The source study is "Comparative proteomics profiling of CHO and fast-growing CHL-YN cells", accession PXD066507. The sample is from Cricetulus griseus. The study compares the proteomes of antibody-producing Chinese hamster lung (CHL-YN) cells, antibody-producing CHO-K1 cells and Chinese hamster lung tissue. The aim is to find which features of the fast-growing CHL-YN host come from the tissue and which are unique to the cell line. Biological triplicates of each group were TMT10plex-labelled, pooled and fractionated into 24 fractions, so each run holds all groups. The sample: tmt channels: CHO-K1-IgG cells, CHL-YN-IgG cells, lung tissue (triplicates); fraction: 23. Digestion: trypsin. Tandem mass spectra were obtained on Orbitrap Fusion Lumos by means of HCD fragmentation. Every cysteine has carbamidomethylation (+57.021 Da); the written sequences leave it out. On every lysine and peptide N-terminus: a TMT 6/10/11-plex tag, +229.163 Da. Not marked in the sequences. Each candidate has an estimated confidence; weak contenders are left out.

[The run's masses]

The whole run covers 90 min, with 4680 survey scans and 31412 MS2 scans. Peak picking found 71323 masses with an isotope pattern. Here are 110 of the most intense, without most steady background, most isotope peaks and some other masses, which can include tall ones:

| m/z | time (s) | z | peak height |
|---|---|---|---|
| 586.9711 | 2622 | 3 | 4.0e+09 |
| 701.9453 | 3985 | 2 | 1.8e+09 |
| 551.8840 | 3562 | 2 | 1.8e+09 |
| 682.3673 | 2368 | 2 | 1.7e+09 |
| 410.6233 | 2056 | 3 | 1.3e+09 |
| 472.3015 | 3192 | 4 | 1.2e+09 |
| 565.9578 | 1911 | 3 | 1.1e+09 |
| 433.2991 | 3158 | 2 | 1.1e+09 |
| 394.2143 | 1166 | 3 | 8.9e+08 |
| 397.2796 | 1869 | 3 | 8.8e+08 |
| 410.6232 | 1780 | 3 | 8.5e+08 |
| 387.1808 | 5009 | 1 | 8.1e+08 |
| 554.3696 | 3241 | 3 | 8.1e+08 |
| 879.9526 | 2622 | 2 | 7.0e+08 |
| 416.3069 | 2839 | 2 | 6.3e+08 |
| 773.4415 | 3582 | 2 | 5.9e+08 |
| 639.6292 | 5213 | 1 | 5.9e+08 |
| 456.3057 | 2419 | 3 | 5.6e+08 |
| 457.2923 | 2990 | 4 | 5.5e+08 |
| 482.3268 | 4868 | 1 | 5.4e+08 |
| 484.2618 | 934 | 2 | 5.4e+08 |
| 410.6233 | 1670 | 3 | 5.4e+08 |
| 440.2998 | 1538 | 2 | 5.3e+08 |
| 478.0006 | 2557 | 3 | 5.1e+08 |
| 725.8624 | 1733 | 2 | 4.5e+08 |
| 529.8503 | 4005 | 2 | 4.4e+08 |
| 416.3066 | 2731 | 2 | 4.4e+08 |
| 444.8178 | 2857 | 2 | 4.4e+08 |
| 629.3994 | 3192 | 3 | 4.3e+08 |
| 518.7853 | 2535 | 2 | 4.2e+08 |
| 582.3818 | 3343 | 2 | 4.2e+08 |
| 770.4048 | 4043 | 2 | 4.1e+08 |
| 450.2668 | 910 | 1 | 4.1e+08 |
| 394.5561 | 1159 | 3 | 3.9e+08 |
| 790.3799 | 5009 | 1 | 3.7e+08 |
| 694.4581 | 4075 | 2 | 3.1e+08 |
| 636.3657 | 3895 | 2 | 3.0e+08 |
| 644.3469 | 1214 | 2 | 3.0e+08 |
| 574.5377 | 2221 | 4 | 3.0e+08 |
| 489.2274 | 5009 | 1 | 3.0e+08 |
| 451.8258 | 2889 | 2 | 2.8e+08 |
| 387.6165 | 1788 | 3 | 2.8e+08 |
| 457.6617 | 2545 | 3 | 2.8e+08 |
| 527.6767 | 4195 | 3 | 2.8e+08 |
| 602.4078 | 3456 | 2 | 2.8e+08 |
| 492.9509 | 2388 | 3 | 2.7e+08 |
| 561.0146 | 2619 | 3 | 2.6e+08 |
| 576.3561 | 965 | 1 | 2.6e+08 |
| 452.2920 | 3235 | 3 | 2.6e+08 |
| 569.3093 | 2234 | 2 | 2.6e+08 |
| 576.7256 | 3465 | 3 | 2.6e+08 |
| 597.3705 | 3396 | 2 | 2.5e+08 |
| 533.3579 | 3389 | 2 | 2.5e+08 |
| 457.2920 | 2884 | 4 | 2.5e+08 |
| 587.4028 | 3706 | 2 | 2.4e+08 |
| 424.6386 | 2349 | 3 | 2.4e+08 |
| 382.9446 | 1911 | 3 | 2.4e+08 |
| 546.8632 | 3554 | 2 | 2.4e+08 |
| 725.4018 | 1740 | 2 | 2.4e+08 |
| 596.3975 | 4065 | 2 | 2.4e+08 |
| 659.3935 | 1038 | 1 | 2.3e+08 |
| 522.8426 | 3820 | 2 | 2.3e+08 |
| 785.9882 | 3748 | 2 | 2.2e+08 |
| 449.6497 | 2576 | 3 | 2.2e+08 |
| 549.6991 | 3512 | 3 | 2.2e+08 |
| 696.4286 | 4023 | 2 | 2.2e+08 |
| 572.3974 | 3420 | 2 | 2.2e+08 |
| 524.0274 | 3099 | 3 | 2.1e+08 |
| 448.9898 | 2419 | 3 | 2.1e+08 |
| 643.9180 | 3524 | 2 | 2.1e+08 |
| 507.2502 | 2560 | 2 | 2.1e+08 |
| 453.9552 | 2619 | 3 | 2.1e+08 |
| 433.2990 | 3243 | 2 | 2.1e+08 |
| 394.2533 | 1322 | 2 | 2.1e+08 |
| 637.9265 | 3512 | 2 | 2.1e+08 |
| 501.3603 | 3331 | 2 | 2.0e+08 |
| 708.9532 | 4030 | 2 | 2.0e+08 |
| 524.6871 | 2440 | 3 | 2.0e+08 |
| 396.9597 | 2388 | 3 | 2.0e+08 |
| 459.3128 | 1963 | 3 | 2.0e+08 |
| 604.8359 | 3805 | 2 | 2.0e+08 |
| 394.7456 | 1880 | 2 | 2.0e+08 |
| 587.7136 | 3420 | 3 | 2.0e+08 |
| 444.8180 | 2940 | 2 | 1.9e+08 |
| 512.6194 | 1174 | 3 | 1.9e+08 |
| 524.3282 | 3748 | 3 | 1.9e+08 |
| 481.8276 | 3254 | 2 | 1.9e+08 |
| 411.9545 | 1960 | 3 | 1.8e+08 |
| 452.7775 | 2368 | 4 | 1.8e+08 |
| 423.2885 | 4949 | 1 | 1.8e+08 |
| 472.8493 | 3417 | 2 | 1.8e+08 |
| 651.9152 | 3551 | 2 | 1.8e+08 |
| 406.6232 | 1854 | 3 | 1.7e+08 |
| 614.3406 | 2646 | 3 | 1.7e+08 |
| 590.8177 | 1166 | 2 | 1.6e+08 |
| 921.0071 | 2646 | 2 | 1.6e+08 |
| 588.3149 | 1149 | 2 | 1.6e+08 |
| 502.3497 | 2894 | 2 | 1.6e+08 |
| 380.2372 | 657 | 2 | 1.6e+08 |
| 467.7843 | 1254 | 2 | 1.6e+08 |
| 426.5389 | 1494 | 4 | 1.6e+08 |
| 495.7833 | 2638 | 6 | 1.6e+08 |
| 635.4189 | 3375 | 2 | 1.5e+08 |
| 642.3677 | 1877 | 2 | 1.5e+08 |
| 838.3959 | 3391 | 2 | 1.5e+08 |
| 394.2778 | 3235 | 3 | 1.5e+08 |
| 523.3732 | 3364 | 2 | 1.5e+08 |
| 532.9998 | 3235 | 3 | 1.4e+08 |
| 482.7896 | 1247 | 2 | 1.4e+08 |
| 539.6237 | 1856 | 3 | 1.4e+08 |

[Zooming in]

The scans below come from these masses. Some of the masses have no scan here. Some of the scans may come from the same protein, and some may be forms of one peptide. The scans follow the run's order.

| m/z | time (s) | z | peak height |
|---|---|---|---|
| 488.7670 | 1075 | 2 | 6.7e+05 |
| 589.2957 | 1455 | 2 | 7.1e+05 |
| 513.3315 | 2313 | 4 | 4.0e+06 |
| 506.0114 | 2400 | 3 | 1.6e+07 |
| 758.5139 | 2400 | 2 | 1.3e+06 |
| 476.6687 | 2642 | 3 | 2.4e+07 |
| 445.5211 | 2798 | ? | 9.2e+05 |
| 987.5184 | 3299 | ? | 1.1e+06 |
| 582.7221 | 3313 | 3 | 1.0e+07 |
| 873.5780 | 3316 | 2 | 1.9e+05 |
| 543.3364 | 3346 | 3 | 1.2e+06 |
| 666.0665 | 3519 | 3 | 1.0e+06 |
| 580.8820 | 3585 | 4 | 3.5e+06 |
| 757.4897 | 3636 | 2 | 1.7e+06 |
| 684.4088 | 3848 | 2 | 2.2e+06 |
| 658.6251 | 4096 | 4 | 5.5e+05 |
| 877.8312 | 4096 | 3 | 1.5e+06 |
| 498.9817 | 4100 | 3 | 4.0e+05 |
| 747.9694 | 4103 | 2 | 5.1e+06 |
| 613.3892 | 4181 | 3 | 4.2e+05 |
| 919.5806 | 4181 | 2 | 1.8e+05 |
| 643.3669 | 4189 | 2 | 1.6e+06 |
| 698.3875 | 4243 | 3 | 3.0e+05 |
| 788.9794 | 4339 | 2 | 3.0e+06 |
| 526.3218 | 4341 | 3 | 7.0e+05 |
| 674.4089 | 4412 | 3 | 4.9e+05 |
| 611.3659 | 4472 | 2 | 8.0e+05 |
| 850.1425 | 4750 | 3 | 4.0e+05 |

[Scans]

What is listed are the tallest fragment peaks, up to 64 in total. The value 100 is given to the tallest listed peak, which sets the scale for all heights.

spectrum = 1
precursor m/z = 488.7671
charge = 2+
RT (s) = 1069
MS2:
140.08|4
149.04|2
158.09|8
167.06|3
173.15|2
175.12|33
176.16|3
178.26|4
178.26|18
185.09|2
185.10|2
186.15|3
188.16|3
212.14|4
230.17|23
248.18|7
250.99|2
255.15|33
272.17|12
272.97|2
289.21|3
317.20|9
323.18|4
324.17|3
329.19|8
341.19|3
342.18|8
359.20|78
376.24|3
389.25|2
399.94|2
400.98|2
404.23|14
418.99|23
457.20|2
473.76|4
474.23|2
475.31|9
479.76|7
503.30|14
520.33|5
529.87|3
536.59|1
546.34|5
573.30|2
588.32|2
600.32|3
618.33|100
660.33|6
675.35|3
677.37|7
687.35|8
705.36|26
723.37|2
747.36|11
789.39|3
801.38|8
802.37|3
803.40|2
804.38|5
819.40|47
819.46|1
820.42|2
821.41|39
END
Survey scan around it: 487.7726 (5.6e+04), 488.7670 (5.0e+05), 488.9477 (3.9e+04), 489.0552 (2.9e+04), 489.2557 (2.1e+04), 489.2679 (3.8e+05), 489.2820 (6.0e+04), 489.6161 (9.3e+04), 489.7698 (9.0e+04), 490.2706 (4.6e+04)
Matched peaks:
175.12 y1 +R
272.17 y2 +P
359.20 y3 +S
474.23 y4 +D
573.30 y5 +V
660.33 y6 +S
317.20 b1 +S
404.23 b2 +S
503.30 b3 +V
618.33 b4 +D
705.36 b5 +S
158.09 y1-17
255.15 y2-17
341.19 y3-18
342.18 y3-17
457.20 y4-17
600.32 b4-18
687.35 b5-18
289.21 a1
376.24 a2
475.31 a3
677.37 a5
479.76 prec-18^2
185.09 int SP
230.17 intact tag
Rank 1: SSVDSPR
Probability correct: 99%

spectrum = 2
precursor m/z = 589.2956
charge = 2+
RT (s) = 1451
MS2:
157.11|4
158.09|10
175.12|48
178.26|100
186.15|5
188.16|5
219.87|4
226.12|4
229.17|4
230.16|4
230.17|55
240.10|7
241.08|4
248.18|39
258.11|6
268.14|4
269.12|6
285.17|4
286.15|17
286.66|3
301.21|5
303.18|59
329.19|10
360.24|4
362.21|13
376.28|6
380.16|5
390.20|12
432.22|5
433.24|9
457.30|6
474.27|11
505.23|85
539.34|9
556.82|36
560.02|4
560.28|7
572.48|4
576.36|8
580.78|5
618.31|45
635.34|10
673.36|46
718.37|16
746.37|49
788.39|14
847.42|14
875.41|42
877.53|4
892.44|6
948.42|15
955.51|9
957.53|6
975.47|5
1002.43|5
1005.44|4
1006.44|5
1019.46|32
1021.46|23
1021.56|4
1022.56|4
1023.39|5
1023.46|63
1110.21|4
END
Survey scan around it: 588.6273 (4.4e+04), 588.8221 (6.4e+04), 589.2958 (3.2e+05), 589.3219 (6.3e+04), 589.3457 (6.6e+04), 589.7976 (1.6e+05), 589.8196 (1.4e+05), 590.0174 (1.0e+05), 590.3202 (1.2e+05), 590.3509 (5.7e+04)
Matched peaks:
175.12 y1 +R
303.18 y2 +Q
432.22 y3 +E
560.28 y4 +Q
673.36 y5 +L
788.39 y6 +D
390.20 b1 +C
505.23 b2 +D
618.31 b3 +L
746.37 b4 +Q
875.41 b5 +E
157.11 y1-18
158.09 y1-17
285.17 y2-18
286.15 y2-17
362.21 a1
718.37 a4
847.42 a5
580.78 prec-17^2
240.10 int QE-18
258.11 int QE
230.17 intact tag
Rank 1: CDLQEQR
Probability correct: 99%

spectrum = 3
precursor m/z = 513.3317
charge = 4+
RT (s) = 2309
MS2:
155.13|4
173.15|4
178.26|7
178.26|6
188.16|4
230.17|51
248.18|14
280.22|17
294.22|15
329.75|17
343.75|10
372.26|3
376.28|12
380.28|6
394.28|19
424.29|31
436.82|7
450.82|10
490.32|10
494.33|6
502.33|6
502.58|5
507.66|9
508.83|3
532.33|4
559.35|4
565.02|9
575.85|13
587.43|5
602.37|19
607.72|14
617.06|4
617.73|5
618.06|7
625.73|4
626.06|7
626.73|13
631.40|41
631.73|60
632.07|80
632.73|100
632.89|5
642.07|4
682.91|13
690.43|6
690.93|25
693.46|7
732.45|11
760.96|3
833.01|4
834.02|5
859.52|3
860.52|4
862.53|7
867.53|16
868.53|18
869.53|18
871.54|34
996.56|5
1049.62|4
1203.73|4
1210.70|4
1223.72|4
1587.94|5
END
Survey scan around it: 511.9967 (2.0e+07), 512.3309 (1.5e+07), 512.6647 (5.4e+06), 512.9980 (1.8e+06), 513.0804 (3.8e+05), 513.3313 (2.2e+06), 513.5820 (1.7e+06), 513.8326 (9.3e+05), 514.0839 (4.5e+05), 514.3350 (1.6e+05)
Matched peaks:
376.28 y1 +K
490.32 y2 +N
424.29 y3^2 +K
532.33 y5^2 +TD
575.85 y6^2 +S
682.91 y8^2 +TL
732.45 y9^2 +V
587.43 b1 +K
294.22 b1^2
343.75 b2^2 +V
394.28 b3^2 +T
450.82 b4^2 +L
494.33 b5^2 +S
1203.73 b7 +TD
602.37 b7^2
508.83 prec-18^4
230.17 intact tag
Rank 1: KVTLSTDKNK
Probability correct: 99%

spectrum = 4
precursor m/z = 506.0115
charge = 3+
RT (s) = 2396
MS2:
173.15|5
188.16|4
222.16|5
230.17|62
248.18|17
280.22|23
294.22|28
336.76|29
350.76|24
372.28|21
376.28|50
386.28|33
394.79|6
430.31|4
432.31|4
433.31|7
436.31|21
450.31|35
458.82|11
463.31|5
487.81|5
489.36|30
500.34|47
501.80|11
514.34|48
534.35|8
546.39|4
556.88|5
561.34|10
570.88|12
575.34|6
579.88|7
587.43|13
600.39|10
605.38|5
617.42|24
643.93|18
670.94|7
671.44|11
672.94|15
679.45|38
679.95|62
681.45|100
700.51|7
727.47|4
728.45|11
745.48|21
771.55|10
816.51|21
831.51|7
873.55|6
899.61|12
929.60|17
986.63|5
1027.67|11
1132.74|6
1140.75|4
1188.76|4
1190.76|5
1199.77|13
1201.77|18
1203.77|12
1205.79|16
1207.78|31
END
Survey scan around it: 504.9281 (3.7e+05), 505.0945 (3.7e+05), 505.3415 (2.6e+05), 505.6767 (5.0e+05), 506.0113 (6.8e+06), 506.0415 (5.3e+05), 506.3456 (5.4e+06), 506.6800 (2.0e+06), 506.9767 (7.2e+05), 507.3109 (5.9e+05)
Matched peaks:
376.28 y1 +K
489.36 y2 +I
617.42 y3 +Q
745.48 y4 +Q
816.51 y5 +A
929.60 y6 +L
587.43 b1 +K
294.22 b1^2
700.51 b2 +L
350.76 b2^2
771.55 b3 +A
386.28 b3^2
899.61 b4 +Q
450.31 b4^2
1027.67 b5 +Q
514.34 b5^2
1140.75 b6 +I
570.88 b6^2
600.39 y3-17
727.47 y4-18
728.45 y4-17
500.34 prec-17^3
230.17 intact tag
Rank 1: KLAQQIK
Probability correct: 99%

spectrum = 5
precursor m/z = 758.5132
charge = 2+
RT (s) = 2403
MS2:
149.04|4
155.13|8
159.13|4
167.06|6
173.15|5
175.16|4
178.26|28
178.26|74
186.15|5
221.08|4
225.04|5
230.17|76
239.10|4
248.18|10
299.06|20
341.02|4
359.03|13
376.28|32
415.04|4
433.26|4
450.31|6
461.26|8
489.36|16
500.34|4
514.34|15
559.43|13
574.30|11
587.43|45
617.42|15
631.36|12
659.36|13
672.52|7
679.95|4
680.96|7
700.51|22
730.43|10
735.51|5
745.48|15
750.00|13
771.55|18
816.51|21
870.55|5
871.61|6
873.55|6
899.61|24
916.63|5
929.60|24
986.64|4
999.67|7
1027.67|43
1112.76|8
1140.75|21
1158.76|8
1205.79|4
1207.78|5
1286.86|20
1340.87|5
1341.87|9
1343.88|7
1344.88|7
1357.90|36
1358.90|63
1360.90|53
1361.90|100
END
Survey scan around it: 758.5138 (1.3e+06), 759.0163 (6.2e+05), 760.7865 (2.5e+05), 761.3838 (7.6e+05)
The same neutral mass as scan 4, in a different charge state and at about the same time. The peaks in common include that scan's b5^2, b6, y1, y2, y3, y4, y5 and y6.
Matched peaks:
376.28 y1 +K
489.36 y2 +I
617.42 y3 +Q
745.48 y4 +Q
816.51 y5 +A
929.60 y6 +L
587.43 b1 +K
700.51 b2 +L
771.55 b3 +A
899.61 b4 +Q
450.31 b4^2
1027.67 b5 +Q
514.34 b5^2
1140.75 b6 +I
559.43 a1
672.52 a2
871.61 a4
999.67 a5
1112.76 a6
750.00 prec-17^2
230.17 intact tag
Rank 1: KLAQQIK
Probability correct: 99%

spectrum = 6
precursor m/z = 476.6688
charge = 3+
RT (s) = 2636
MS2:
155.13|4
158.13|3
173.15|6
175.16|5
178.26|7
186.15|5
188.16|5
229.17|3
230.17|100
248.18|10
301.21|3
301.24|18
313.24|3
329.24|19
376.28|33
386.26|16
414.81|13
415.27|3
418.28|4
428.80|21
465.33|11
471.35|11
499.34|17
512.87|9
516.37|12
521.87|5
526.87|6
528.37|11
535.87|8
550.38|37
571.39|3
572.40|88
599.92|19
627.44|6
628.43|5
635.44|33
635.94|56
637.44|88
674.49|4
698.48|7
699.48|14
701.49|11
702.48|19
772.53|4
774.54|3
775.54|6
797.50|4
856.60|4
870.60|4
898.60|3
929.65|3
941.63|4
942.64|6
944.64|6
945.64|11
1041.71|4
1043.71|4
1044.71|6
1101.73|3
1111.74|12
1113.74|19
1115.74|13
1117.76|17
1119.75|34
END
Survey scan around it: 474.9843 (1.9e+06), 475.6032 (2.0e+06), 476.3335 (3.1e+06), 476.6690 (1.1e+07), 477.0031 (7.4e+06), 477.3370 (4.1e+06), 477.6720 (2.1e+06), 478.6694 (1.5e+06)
Matched peaks:
376.28 y1 +K
572.40 y3 +PV
929.65 y4 +K
465.33 y4^2
521.87 y5^2 +L
550.38 y6^2 +G
329.24 b1 +V
386.26 b2 +G
499.34 b3 +L
856.60 b4 +K
428.80 b4^2
526.87 b6^2 +PV
301.24 a1
471.35 a3
528.37 int GLK
230.17 intact tag
Rank 1: VGLKPVK
Probability correct: 98%

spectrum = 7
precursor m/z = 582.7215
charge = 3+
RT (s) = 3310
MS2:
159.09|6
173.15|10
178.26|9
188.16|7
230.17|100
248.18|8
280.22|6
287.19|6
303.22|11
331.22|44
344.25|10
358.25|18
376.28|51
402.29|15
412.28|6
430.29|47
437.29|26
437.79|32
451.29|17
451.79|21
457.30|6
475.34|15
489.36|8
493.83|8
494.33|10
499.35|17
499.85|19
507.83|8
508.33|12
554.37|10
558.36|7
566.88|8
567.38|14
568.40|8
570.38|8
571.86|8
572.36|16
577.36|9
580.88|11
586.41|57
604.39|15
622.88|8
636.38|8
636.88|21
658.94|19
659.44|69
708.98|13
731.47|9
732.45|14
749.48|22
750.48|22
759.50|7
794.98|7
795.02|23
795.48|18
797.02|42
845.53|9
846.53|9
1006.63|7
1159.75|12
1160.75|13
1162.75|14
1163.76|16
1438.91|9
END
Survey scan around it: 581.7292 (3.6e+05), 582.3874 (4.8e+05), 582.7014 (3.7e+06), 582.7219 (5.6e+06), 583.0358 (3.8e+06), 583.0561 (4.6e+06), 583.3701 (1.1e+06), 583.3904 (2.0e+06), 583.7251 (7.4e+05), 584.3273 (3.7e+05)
Matched peaks:
376.28 y1 +K
489.36 y2 +L
586.41 y3 +P
749.48 y4 +Y
658.94 y7^2 +PIK
331.22 b1 +T
430.29 b2 +V
499.35 b5^2 +PIK
1160.75 b6 +Y
580.88 b6^2
568.40 y3-18
731.47 y4-18
732.45 y4-17
412.28 b2-18
572.36 b6-17^2
303.22 a1
402.29 a2
230.17 intact tag
499.85 b5^2 M+1
Rank 1: TVPIKYPLK
Probability correct: 99%

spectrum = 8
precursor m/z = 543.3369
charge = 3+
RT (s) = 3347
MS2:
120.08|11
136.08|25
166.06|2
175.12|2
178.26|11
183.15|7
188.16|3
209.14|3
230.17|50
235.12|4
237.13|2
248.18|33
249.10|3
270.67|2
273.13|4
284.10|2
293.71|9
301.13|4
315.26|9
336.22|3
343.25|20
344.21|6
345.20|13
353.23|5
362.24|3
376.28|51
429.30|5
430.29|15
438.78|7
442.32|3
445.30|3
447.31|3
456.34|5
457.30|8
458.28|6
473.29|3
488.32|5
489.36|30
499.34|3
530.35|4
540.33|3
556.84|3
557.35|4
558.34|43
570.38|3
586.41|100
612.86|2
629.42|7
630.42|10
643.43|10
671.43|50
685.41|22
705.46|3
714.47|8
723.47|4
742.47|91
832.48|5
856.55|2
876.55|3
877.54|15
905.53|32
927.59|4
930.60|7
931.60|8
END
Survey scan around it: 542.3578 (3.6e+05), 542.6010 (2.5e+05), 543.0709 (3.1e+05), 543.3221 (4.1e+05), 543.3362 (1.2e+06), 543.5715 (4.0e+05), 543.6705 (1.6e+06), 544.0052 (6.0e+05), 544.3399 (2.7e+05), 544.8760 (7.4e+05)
Matched peaks:
376.28 y1 +K
489.36 y2 +L
586.41 y3 +P
293.71 y3^2
723.47 y4 +H
362.24 y4^2
343.25 b1 +L
430.29 b2 +S
558.34 b3 +Q
671.43 b4 +L
742.47 b5 +A
905.53 b6 +Y
705.46 y4-18
540.33 b3-18
315.26 a1
530.35 a3
643.43 a4
714.47 a5
877.54 a6
235.12 int HP
273.13 int YH-28
301.13 int YH
136.08 Imm-Y
230.17 intact tag
Rank 1: LSQLAYHPLK
Probability correct: 99%

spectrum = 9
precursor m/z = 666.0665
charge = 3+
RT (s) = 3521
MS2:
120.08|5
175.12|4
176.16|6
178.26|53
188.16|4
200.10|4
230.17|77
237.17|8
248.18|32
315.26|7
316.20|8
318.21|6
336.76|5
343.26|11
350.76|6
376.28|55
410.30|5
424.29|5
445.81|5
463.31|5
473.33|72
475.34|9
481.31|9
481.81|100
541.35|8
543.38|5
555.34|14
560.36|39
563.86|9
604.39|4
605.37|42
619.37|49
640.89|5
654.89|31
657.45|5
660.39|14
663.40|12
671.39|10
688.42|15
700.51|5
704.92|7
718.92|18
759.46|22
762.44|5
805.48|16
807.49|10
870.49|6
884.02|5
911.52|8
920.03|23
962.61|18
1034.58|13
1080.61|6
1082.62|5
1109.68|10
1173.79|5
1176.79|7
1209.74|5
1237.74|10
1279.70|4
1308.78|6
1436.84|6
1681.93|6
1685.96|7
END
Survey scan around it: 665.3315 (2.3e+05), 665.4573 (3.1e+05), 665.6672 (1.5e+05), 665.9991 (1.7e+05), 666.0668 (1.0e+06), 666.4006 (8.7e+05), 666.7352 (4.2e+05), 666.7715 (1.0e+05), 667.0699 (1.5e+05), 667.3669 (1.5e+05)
Matched peaks:
376.28 y1 +K
473.33 y2 +P
237.17 y2^2
560.36 y3 +S
688.42 y4 +Q
759.46 y5 +A
1034.58 y7 +FQ
343.26 b1 +L
700.51 b2 +K
350.76 b2^2
424.29 b3^2 +F
962.61 b4 +D
481.81 b4^2
1109.68 b5 +F
555.34 b5^2
1237.74 b6 +Q
619.37 b6^2
1308.78 b7 +A
654.89 b7^2
1436.84 b8 +Q
718.92 b8^2
762.44 b9^2 +S
671.39 y4-17
870.49 y6-17
315.26 a1
1209.74 a6
660.39 prec-17^3
200.10 int QA
120.08 Imm-F
230.17 intact tag
Rank 1: LKFDFQAQSPK
Probability correct: 99%

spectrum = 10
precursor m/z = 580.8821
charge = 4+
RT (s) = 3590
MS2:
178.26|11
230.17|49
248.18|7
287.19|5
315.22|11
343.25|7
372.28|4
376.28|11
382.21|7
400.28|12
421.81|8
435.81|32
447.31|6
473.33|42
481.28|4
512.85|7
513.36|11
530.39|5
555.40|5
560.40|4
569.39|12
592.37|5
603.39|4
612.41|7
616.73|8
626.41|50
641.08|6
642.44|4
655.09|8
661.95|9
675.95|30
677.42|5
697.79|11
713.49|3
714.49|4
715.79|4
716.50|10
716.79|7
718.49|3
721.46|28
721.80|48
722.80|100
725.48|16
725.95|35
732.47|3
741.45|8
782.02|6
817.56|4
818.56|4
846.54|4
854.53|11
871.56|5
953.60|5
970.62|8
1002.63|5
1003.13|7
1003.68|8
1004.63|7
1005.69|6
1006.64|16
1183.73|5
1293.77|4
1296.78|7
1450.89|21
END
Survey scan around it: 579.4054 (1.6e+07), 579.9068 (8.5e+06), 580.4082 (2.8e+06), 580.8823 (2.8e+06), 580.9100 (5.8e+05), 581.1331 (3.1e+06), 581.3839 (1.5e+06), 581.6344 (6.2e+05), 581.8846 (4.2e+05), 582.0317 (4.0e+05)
Matched peaks:
376.28 y1 +K
473.33 y2 +P
315.22 y3^2 +R
871.56 y5 +LE
970.62 y6 +V
1183.73 y8 +NV
592.37 y8^2
677.42 y10^2 +GL
1450.89 y11 +P
725.95 y11^2
603.39 y12^3 +K
641.08 y13^3 +L
287.19 b1 +G
400.28 b2 +L
513.36 b3 +L
435.81 b4^2 +K
512.85 b6^2 +PG
569.39 b7^2 +L
626.41 b8^2 +N
675.95 b9^2 +V
725.48 b10^2 +V
782.02 b11^2 +L
846.54 b12^2 +E
616.73 b13^3 +R
612.41 y3-17
741.45 y4-17
854.53 y5-17
953.60 y6-17
372.28 a2
382.21 int PGLN
481.28 int PGLNV
230.17 intact tag
Rank 1: GLLKPGLNVVLERPK
Probability correct: 99%

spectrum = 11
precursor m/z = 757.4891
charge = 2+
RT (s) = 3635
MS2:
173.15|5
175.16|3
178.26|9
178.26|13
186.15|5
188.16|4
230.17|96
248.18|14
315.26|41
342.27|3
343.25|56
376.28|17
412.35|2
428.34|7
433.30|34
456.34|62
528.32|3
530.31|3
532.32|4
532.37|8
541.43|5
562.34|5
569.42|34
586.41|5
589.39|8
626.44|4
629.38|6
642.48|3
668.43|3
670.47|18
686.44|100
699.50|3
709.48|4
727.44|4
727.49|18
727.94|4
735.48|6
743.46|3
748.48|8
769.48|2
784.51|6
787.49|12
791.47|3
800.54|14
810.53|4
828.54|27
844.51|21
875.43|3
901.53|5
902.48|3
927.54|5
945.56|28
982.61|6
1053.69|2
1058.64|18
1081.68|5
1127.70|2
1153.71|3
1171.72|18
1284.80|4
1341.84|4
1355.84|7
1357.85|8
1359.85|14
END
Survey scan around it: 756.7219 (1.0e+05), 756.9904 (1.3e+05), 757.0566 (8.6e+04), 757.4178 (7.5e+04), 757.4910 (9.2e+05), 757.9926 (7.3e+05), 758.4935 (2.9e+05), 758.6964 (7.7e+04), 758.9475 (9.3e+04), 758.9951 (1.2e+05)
Matched peaks:
376.28 y1 +K
433.30 y2 +G
532.37 y3 +V
589.39 y4 +G
686.44 y5 +P
787.49 y6 +T
844.51 y7 +G
945.56 y8 +T
1058.64 y9 +L
1171.72 y10 +L
343.25 b1 +I
456.34 b2 +L
569.42 b3 +L
670.47 b4 +T
727.49 b5 +G
828.54 b6 +T
982.61 b8 +PG
1081.68 b9 +V
769.48 y6-18
927.54 y8-18
1153.71 y10-18
709.48 b5-18
810.53 b6-18
315.26 a1
428.34 a2
541.43 a3
642.48 a4
699.50 a5
800.54 a6
1053.69 a9
748.48 prec-18^2
230.17 intact tag
Rank 1: ILLTGTPGVGK
Probability correct: 99%

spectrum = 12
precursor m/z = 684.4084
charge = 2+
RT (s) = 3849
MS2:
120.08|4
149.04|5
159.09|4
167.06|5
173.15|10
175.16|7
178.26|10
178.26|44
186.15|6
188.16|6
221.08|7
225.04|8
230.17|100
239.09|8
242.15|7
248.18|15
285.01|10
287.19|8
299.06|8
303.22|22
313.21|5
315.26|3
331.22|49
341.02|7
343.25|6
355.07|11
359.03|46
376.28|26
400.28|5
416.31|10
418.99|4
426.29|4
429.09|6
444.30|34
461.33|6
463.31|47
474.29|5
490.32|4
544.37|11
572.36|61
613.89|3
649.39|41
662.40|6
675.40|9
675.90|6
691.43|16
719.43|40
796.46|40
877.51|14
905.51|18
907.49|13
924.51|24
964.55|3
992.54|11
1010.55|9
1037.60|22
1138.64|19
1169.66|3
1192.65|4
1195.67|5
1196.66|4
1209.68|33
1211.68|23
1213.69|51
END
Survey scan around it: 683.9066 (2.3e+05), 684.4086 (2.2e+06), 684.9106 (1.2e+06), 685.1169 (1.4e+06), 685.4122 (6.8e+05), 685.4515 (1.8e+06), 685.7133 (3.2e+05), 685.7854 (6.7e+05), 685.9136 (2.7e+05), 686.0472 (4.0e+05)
Matched peaks:
376.28 y1 +K
463.31 y2 +S
649.39 y3 +W
796.46 y4 +F
924.51 y5 +Q
1037.60 y6 +L
331.22 b1 +T
444.30 b2 +L
572.36 b3 +Q
719.43 b4 +F
905.51 b5 +W
992.54 b6 +S
907.49 y5-17
426.29 b2-18
303.22 a1
416.31 a2
544.37 a3
691.43 a4
877.51 a5
964.55 a6
675.40 prec-18^2
675.90 prec-17^2
242.15 int LQ
120.08 Imm-F
159.09 Imm-W
230.17 intact tag
Rank 1: TLQFWSK
Probability correct: 99%

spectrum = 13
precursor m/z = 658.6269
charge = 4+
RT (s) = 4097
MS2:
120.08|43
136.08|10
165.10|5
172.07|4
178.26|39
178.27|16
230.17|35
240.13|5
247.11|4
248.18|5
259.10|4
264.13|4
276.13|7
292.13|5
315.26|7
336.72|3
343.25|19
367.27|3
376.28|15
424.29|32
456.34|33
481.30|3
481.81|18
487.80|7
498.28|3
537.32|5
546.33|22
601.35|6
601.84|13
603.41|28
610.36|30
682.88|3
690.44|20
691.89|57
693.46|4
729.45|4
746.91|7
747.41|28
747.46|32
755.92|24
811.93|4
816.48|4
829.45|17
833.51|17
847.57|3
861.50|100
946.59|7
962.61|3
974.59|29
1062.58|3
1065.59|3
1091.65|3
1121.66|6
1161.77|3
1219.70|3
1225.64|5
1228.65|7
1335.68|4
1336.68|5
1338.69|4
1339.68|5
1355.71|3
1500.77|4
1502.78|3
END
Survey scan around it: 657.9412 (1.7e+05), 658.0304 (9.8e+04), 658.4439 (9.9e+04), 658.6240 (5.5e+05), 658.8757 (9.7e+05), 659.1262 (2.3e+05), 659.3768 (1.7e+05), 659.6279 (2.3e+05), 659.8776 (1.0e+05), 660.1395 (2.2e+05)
Matched peaks:
376.28 y1 +K
367.27 y2^2 +K
847.57 y3 +N
424.29 y3^2
962.61 y4 +D
481.81 y4^2
1091.65 y5 +E
546.33 y5^2
1219.70 y6 +Q
610.36 y6^2
691.89 y7^2 +Y
755.92 y8^2 +Q
829.45 y9^2 +F
343.25 b1 +I
456.34 b2 +I
603.41 b3 +F
690.44 b4 +S
747.46 b5 +G
861.50 b6 +N
974.59 b7 +L
1121.66 b8 +F
537.32 y5-18^2
601.35 y6-18^2
601.84 y6-17^2
682.88 y7-18^2
746.91 y8-18^2
747.41 y8-17^2
729.45 b5-18
315.26 a1
833.51 a6
946.59 a7
172.07 int GN
259.10 int SGN
264.13 int QY-28
276.13 int FQ
292.13 int QY
120.08 Imm-F
136.08 Imm-Y
230.17 intact tag
Rank 1: IIFSGNLFQYQEDNKK
Probability correct: 99%

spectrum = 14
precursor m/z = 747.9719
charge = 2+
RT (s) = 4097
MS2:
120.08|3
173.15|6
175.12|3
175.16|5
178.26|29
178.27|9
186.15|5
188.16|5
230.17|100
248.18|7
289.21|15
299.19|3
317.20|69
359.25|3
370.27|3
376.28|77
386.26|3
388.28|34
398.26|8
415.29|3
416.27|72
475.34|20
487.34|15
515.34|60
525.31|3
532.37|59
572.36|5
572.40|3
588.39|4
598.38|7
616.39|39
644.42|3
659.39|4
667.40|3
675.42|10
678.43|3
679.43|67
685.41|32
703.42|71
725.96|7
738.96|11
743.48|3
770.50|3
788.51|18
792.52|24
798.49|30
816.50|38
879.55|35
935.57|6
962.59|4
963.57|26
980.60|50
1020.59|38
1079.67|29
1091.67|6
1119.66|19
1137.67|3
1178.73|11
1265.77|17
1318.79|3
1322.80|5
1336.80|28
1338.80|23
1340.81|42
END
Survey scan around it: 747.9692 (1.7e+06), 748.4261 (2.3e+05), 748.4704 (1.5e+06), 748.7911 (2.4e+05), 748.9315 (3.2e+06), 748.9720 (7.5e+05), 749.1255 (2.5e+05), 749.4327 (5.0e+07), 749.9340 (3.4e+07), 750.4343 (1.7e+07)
Matched peaks:
376.28 y1 +K
475.34 y2 +V
532.37 y3 +G
679.43 y4 +F
792.52 y5 +I
879.55 y6 +S
980.60 y7 +T
1079.67 y8 +V
1178.73 y9 +V
317.20 b1 +S
416.27 b2 +V
515.34 b3 +V
616.39 b4 +T
703.42 b5 +S
816.50 b6 +I
963.57 b7 +F
1020.59 b8 +G
1119.66 b9 +V
359.25 y1-17
962.59 y7-18
398.26 b2-18
598.38 b4-18
685.41 b5-18
798.49 b6-18
289.21 a1
388.28 a2
487.34 a3
588.39 a4
675.42 a5
788.51 a6
935.57 a7
1091.67 a9
738.96 prec-18^2
120.08 Imm-F
230.17 intact tag
Rank 1: SVVTSIFGVK
Probability correct: 99%

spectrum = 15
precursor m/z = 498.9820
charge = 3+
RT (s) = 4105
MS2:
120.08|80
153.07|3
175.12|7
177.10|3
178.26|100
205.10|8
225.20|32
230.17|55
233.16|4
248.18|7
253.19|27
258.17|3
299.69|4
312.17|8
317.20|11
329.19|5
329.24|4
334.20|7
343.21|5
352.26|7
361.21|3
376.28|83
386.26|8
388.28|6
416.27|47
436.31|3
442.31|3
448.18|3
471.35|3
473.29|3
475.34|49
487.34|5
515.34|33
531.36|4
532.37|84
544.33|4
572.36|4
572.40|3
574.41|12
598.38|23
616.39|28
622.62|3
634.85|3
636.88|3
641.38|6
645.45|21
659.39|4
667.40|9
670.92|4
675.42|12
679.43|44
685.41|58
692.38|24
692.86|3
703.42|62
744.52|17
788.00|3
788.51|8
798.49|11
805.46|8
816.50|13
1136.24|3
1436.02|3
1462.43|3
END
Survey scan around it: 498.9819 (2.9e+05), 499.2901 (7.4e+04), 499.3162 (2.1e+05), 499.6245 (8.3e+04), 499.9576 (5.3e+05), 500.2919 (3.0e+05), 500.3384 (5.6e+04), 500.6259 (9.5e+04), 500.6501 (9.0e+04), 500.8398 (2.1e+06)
The same neutral mass as scan 14, in a different charge state and at about the same time. Shared peaks include that scan's b3, b4, b5, b6, y1, y2, y3 and y4.
Matched peaks:
376.28 y1 +K
475.34 y2 +V
532.37 y3 +G
679.43 y4 +F
317.20 b1 +S
416.27 b2 +V
515.34 b3 +V
616.39 b4 +T
703.42 b5 +S
816.50 b6 +I
258.17 y3-17^2
598.38 b4-18
685.41 b5-18
798.49 b6-18
388.28 a2
487.34 a3
675.42 a5
788.51 a6
177.10 int FG-28
205.10 int FG
120.08 Imm-F
230.17 intact tag
Rank 1: SVVTSIFGVK
Probability correct: 99%

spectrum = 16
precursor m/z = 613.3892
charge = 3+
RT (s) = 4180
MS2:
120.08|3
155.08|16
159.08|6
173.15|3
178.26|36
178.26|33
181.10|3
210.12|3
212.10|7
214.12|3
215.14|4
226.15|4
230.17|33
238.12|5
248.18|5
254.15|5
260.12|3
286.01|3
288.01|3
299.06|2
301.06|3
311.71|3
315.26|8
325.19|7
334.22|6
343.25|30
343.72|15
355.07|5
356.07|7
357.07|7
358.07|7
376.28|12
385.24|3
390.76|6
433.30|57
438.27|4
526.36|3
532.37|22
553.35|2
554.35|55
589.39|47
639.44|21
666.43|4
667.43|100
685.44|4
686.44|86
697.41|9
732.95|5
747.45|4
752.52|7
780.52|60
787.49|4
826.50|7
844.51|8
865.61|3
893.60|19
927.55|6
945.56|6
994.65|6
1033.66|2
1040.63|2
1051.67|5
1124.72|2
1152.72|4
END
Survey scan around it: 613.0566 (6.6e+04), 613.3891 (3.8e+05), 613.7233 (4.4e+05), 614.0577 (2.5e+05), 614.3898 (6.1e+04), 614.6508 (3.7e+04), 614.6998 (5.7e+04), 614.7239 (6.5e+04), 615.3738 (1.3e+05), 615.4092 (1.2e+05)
Relative to scan 11, the neutral mass is about 324.18 Da heavier. Recurring here: that scan's y1, y2, y3, y4, y5, y6, y7 and y8. Shifted by that mass: scan 11's b2 to 780.52 (b5 here), b3 to 893.60 (b6 here), b4 to 994.65 (b7 here), b5 to 1051.67 (b8 here), b6 to 1152.72 (b9 here).
Matched peaks:
376.28 y1 +K
433.30 y2 +G
532.37 y3 +V
589.39 y4 +G
686.44 y5 +P
343.72 y5^2
787.49 y6 +T
844.51 y7 +G
945.56 y8 +T
343.25 b1 +L
554.35 b3 +PN
667.43 b4 +I
780.52 b5 +L
893.60 b6 +L
994.65 b7 +T
1051.67 b8 +G
1152.72 b9 +T
385.24 y6-18^2
826.50 y7-18
927.55 y8-18
1040.63 y9-18
1033.66 b8-18
315.26 a1
526.36 a3
639.44 a4
752.52 a5
865.61 a6
1124.72 a9
155.08 int PG
159.08 int TG
212.10 int PN
214.12 int GVG
215.14 int LT
254.15 int PGV
260.12 int TGT
325.19 int PNI
438.27 int PNIL
230.17 intact tag
Rank 1: LPNILLTGTPGVGK
Probability correct: 99%

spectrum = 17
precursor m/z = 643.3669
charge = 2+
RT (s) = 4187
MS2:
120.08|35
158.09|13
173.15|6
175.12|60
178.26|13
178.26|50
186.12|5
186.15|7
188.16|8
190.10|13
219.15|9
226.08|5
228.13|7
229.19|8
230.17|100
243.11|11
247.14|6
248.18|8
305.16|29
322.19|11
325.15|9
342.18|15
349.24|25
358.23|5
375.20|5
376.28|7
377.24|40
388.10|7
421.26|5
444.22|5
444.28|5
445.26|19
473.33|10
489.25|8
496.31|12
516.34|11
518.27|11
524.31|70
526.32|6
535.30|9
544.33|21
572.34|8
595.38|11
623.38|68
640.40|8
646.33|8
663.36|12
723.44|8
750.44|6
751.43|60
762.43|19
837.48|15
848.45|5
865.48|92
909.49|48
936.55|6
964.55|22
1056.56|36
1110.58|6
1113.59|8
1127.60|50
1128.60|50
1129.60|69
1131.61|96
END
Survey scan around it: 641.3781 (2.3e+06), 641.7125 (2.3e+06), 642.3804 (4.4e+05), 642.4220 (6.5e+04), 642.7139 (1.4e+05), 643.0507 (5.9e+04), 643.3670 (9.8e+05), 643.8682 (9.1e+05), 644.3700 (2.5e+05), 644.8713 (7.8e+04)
Matched peaks:
175.12 y1 +R
322.19 y2 +F
421.26 y3 +V
535.30 y4 +N
663.36 y5 +Q
762.43 y6 +V
909.49 y7 +F
377.24 b1 +F
524.31 b2 +F
623.38 b3 +V
751.43 b4 +Q
865.48 b5 +N
964.55 b6 +V
158.09 y1-17
305.16 y2-17
518.27 y4-17
646.33 y5-17
848.45 b5-17
349.24 a1
496.31 a2
595.38 a3
723.44 a4
837.48 a5
936.55 a6
219.15 int FV-28
228.13 int VQ
243.11 int QN
247.14 int FV
342.18 int VQN
375.20 int FVQ
489.25 int FVQN
120.08 Imm-F
230.17 intact tag
Rank 1: FFVQNVFR
Probability correct: 99%

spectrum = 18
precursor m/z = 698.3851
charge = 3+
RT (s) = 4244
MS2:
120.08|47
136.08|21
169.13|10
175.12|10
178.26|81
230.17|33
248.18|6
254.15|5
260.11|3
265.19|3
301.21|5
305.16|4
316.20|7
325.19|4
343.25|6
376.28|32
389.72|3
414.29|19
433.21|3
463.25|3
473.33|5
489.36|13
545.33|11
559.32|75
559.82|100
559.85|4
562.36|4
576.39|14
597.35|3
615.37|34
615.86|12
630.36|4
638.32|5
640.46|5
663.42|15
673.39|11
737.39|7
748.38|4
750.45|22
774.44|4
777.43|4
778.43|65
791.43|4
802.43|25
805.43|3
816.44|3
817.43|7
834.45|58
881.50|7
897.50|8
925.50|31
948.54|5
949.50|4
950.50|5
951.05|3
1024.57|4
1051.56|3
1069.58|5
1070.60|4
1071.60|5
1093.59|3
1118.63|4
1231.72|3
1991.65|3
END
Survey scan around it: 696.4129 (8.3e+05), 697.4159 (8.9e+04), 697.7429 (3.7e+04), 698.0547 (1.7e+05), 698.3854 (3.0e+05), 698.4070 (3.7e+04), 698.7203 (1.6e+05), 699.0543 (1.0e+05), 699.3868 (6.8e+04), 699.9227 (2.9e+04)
Matched peaks:
376.28 y1 +K
489.36 y2 +I
576.39 y3 +S
663.42 y4 +S
750.45 y5 +S
881.50 y6 +M
1069.58 y8 +ST
301.21 b1 +A
414.29 b2 +I
615.37 b4 +SN
778.43 b5 +Y
925.50 b6 +F
1024.57 b7 +V
1051.56 y8-18
597.35 b4-18
1093.59 b8-18
473.33 a3
897.50 a6
120.08 Imm-F
136.08 Imm-Y
230.17 intact tag
Rank 1: AISNYFVSTMSSSIK
Probability correct: 99%

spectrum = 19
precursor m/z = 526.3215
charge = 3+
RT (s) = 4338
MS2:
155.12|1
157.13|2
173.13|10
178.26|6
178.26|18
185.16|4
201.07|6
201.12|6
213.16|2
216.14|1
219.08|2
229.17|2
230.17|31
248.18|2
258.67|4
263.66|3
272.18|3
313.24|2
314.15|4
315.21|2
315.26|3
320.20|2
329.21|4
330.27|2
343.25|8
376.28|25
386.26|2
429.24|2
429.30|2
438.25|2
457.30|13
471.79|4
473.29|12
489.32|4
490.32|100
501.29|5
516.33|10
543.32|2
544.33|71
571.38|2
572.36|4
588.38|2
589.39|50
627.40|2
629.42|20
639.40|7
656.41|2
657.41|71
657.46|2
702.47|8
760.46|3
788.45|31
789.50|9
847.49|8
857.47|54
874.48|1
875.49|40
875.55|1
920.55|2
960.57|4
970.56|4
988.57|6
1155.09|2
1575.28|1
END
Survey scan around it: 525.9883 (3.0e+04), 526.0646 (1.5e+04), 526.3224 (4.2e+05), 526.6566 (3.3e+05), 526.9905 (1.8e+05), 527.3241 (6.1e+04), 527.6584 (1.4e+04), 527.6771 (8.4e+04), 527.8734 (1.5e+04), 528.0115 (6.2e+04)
Matched peaks:
376.28 y1 +K
490.32 y2 +N
589.39 y3 +V
702.47 y4 +L
789.50 y5 +S
920.55 y6 +M
343.25 b1 +L
457.30 b2 +N
544.33 b3 +S
657.41 b4 +L
788.45 b5 +M
875.49 b6 +S
988.57 b7 +L
473.29 y2-17
571.38 y3-18
572.36 y3-17
639.40 b4-18
857.47 b6-18
970.56 b7-18
315.26 a1
429.30 a2
516.33 a3
629.42 a4
760.46 a5
847.49 a6
960.57 a7
173.13 int SL-28
185.16 int LV-28
201.07 int MS-18
201.12 int SL
213.16 int LV
219.08 int MS
230.17 intact tag
Rank 1: LNSLMSLVNK
Probability correct: 99%

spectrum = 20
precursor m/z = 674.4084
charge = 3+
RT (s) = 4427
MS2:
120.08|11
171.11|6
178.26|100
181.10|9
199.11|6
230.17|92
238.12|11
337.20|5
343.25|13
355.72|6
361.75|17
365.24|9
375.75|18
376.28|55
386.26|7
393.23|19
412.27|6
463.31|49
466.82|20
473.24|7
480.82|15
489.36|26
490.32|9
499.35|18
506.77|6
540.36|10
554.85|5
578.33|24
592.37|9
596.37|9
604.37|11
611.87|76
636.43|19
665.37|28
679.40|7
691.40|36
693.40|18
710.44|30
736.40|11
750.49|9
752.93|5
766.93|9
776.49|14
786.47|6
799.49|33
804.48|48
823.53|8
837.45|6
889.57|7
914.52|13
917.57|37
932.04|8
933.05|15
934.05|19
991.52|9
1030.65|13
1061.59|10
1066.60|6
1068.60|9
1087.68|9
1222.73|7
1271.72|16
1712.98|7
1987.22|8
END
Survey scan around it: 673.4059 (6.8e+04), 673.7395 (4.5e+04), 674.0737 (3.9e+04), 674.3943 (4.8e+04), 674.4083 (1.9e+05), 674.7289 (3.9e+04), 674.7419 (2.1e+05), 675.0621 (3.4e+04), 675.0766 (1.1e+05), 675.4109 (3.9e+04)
Matched peaks:
376.28 y1 +K
489.36 y2 +I
636.43 y3 +F
799.49 y4 +Y
914.52 y5 +D
1061.59 y6 +F
1271.72 y8 +PL
393.23 b1 +Y
750.49 b2 +K
375.75 b2^2
480.82 b4^2 +PL
1222.73 b6 +FD
611.87 b6^2
693.40 b7^2 +Y
766.93 b8^2 +F
365.24 a1
473.24 int PLFD
120.08 Imm-F
230.17 intact tag
Rank 1: YKPLFDYFIK
Probability correct: 99%

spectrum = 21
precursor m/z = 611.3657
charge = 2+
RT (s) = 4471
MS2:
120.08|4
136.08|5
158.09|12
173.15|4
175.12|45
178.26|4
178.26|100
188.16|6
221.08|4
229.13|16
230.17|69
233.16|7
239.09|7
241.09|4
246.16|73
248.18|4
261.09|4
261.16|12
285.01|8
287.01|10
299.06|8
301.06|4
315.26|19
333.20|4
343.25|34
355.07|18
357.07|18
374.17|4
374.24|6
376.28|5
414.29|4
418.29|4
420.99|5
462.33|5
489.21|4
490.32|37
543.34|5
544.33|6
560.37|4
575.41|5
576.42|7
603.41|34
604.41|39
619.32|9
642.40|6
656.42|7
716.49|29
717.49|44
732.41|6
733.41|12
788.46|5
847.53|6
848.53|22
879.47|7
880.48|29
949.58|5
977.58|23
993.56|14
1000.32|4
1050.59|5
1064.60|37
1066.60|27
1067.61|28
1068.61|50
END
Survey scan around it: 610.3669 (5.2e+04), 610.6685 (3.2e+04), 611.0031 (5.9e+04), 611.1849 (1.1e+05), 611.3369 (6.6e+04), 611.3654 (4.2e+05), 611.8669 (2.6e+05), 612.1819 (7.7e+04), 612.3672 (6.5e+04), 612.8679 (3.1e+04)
Matched peaks:
175.12 y1 +R
246.16 y2 +A
619.32 y5 +LME
732.41 y6 +I
879.47 y7 +F
343.25 b1 +L
490.32 b2 +F
603.41 b3 +I
716.49 b4 +L
847.53 b5 +M
158.09 y1-17
229.13 y2-17
489.21 y4-17
315.26 a1
462.33 a2
575.41 a3
374.17 int LME
374.24 int FIL
120.08 Imm-F
230.17 intact tag
Rank 1: LFILMEAR
Probability correct: 99%

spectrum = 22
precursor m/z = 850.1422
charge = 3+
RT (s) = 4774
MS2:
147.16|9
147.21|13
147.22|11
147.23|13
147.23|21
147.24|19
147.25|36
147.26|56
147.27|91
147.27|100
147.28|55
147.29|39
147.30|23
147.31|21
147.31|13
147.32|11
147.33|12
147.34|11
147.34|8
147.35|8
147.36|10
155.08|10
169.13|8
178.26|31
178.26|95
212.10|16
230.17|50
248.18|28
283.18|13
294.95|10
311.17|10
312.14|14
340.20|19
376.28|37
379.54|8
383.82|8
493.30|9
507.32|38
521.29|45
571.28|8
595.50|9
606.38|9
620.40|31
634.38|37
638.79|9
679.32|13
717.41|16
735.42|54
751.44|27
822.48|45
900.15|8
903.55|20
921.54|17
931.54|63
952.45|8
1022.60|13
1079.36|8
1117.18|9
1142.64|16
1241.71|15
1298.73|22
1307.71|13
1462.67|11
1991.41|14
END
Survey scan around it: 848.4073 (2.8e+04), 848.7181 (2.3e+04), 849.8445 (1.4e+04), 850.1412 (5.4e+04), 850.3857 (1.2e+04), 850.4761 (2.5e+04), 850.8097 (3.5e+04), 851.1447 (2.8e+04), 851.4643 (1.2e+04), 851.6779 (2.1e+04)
Matched peaks:
376.28 y1 +K
507.32 y2 +M
620.40 y3 +L
751.44 y4 +M
822.48 y5 +A
921.54 y6 +V
1022.60 y7 +T
1307.71 y10 +GPM
521.29 b3 +AGY
634.38 b4 +I
735.42 b5 +T
931.54 b7 +PV
1142.64 b10 +PGG
1241.71 b11 +V
1298.73 b12 +G
717.41 b5-18
493.30 a3
606.38 a4
903.55 a7
212.10 int PGG
311.17 int VPGG
230.17 intact tag
Rank 1: AGYITPVPGGVGPMTVAMLMK
Probability correct: 99%

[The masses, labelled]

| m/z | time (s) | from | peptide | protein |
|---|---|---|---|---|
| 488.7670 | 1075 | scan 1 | SSVDSPR | PDZ and LIM domain protein 2 (G3GUY3) |
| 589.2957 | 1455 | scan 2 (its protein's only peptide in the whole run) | CDLQEQR | Nkiras2 (rests on one peptide) |
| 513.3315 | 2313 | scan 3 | KVTLSTDKNK | Iars1 |
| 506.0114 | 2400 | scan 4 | KLAQQIK | Mthfd2 |
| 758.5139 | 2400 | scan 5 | KLAQQIK | Mthfd2 |
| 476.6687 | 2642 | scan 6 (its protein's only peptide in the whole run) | VGLKPVK | Mrpl53 (rests on one peptide) |
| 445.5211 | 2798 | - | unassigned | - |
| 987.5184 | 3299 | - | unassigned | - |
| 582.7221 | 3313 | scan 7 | TVPIKYPLK | Iars1 |
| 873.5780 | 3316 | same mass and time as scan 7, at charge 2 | TVPIKYPLK | Iars1 |
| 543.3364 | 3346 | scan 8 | LSQLAYHPLK | Niban2 |
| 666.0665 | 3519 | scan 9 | LKFDFQAQSPK | PDZ and LIM domain protein 2 (G3GUY3) |
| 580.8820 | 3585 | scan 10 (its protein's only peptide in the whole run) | GLLKPGLNVVLERPK | Ebna1bp2 (rests on one peptide) |
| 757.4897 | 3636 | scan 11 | ILLTGTPGVGK | Ak6 |
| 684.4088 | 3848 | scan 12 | TLQFWSK | Iars1 |
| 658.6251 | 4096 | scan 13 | IIFSGNLFQYQEDNKK | Niban2 |
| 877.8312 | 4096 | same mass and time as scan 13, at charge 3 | IIFSGNLFQYQEDNKK | Niban2 |
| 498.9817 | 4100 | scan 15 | SVVTSIFGVK | Iars1 |
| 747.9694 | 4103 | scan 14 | SVVTSIFGVK | Iars1 |
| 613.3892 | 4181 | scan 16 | LPNILLTGTPGVGK | Ak6 |
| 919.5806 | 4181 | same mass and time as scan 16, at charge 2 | LPNILLTGTPGVGK | Ak6 |
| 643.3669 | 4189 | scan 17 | FFVQNVFR | Iars1 |
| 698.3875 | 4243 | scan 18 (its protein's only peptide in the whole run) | AISNYFVSTMSSSIK | Core histone macro-H2A (A0A9J7JIW9) (rests on one peptide) |
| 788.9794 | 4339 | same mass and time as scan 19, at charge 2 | LNSLMSLVNK | Psmd12 |
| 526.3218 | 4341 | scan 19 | LNSLMSLVNK | Psmd12 |
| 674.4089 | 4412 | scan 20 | YKPLFDYFIK | Iars1 |
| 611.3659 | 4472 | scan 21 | LFILMEAR | Iars1 |
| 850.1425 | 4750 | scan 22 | AGYITPVPGGVGPMTVAMLMK | Mthfd2 |

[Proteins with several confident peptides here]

- Scans 1 and 9: 2 peptides of PDZ and LIM domain protein 2 (I79_001509, G3GUY3). These scans cover residues 534-540 and 798-808 of its 1390 residues.
- Scans 3, 7, 12, 14, 15, 17, 20 and 21: 7 peptides of Isoleucine--tRNA ligase, cytoplasmic (Iars1, G3HP24). These scans cover residues 18-24, 255-262, 289-298, 662-669, 840-848, 878-887 and 1116-1125 of its 1262 residues.
- Scans 4, 5 and 22: 2 peptides of Bifunctional methylenetetrahydrofolate dehydrogenase/cyclohydrolase, mitochondrial (Mthfd2, G3I4A7). These scans cover residues 44-50 and 302-322 of its 350 residues.
- Scans 8 and 13: 2 peptides of Niban apoptosis regulator 2 (Niban2, A0A8C2M9G1). These scans cover residues 69-84 and 392-401 of its 748 residues.
- Scans 11 and 16: 2 peptides of Adenylate kinase isoenzyme 6 (Ak6, A0A8C2QJ33). These scans cover residues 3-16 of its 172 residues.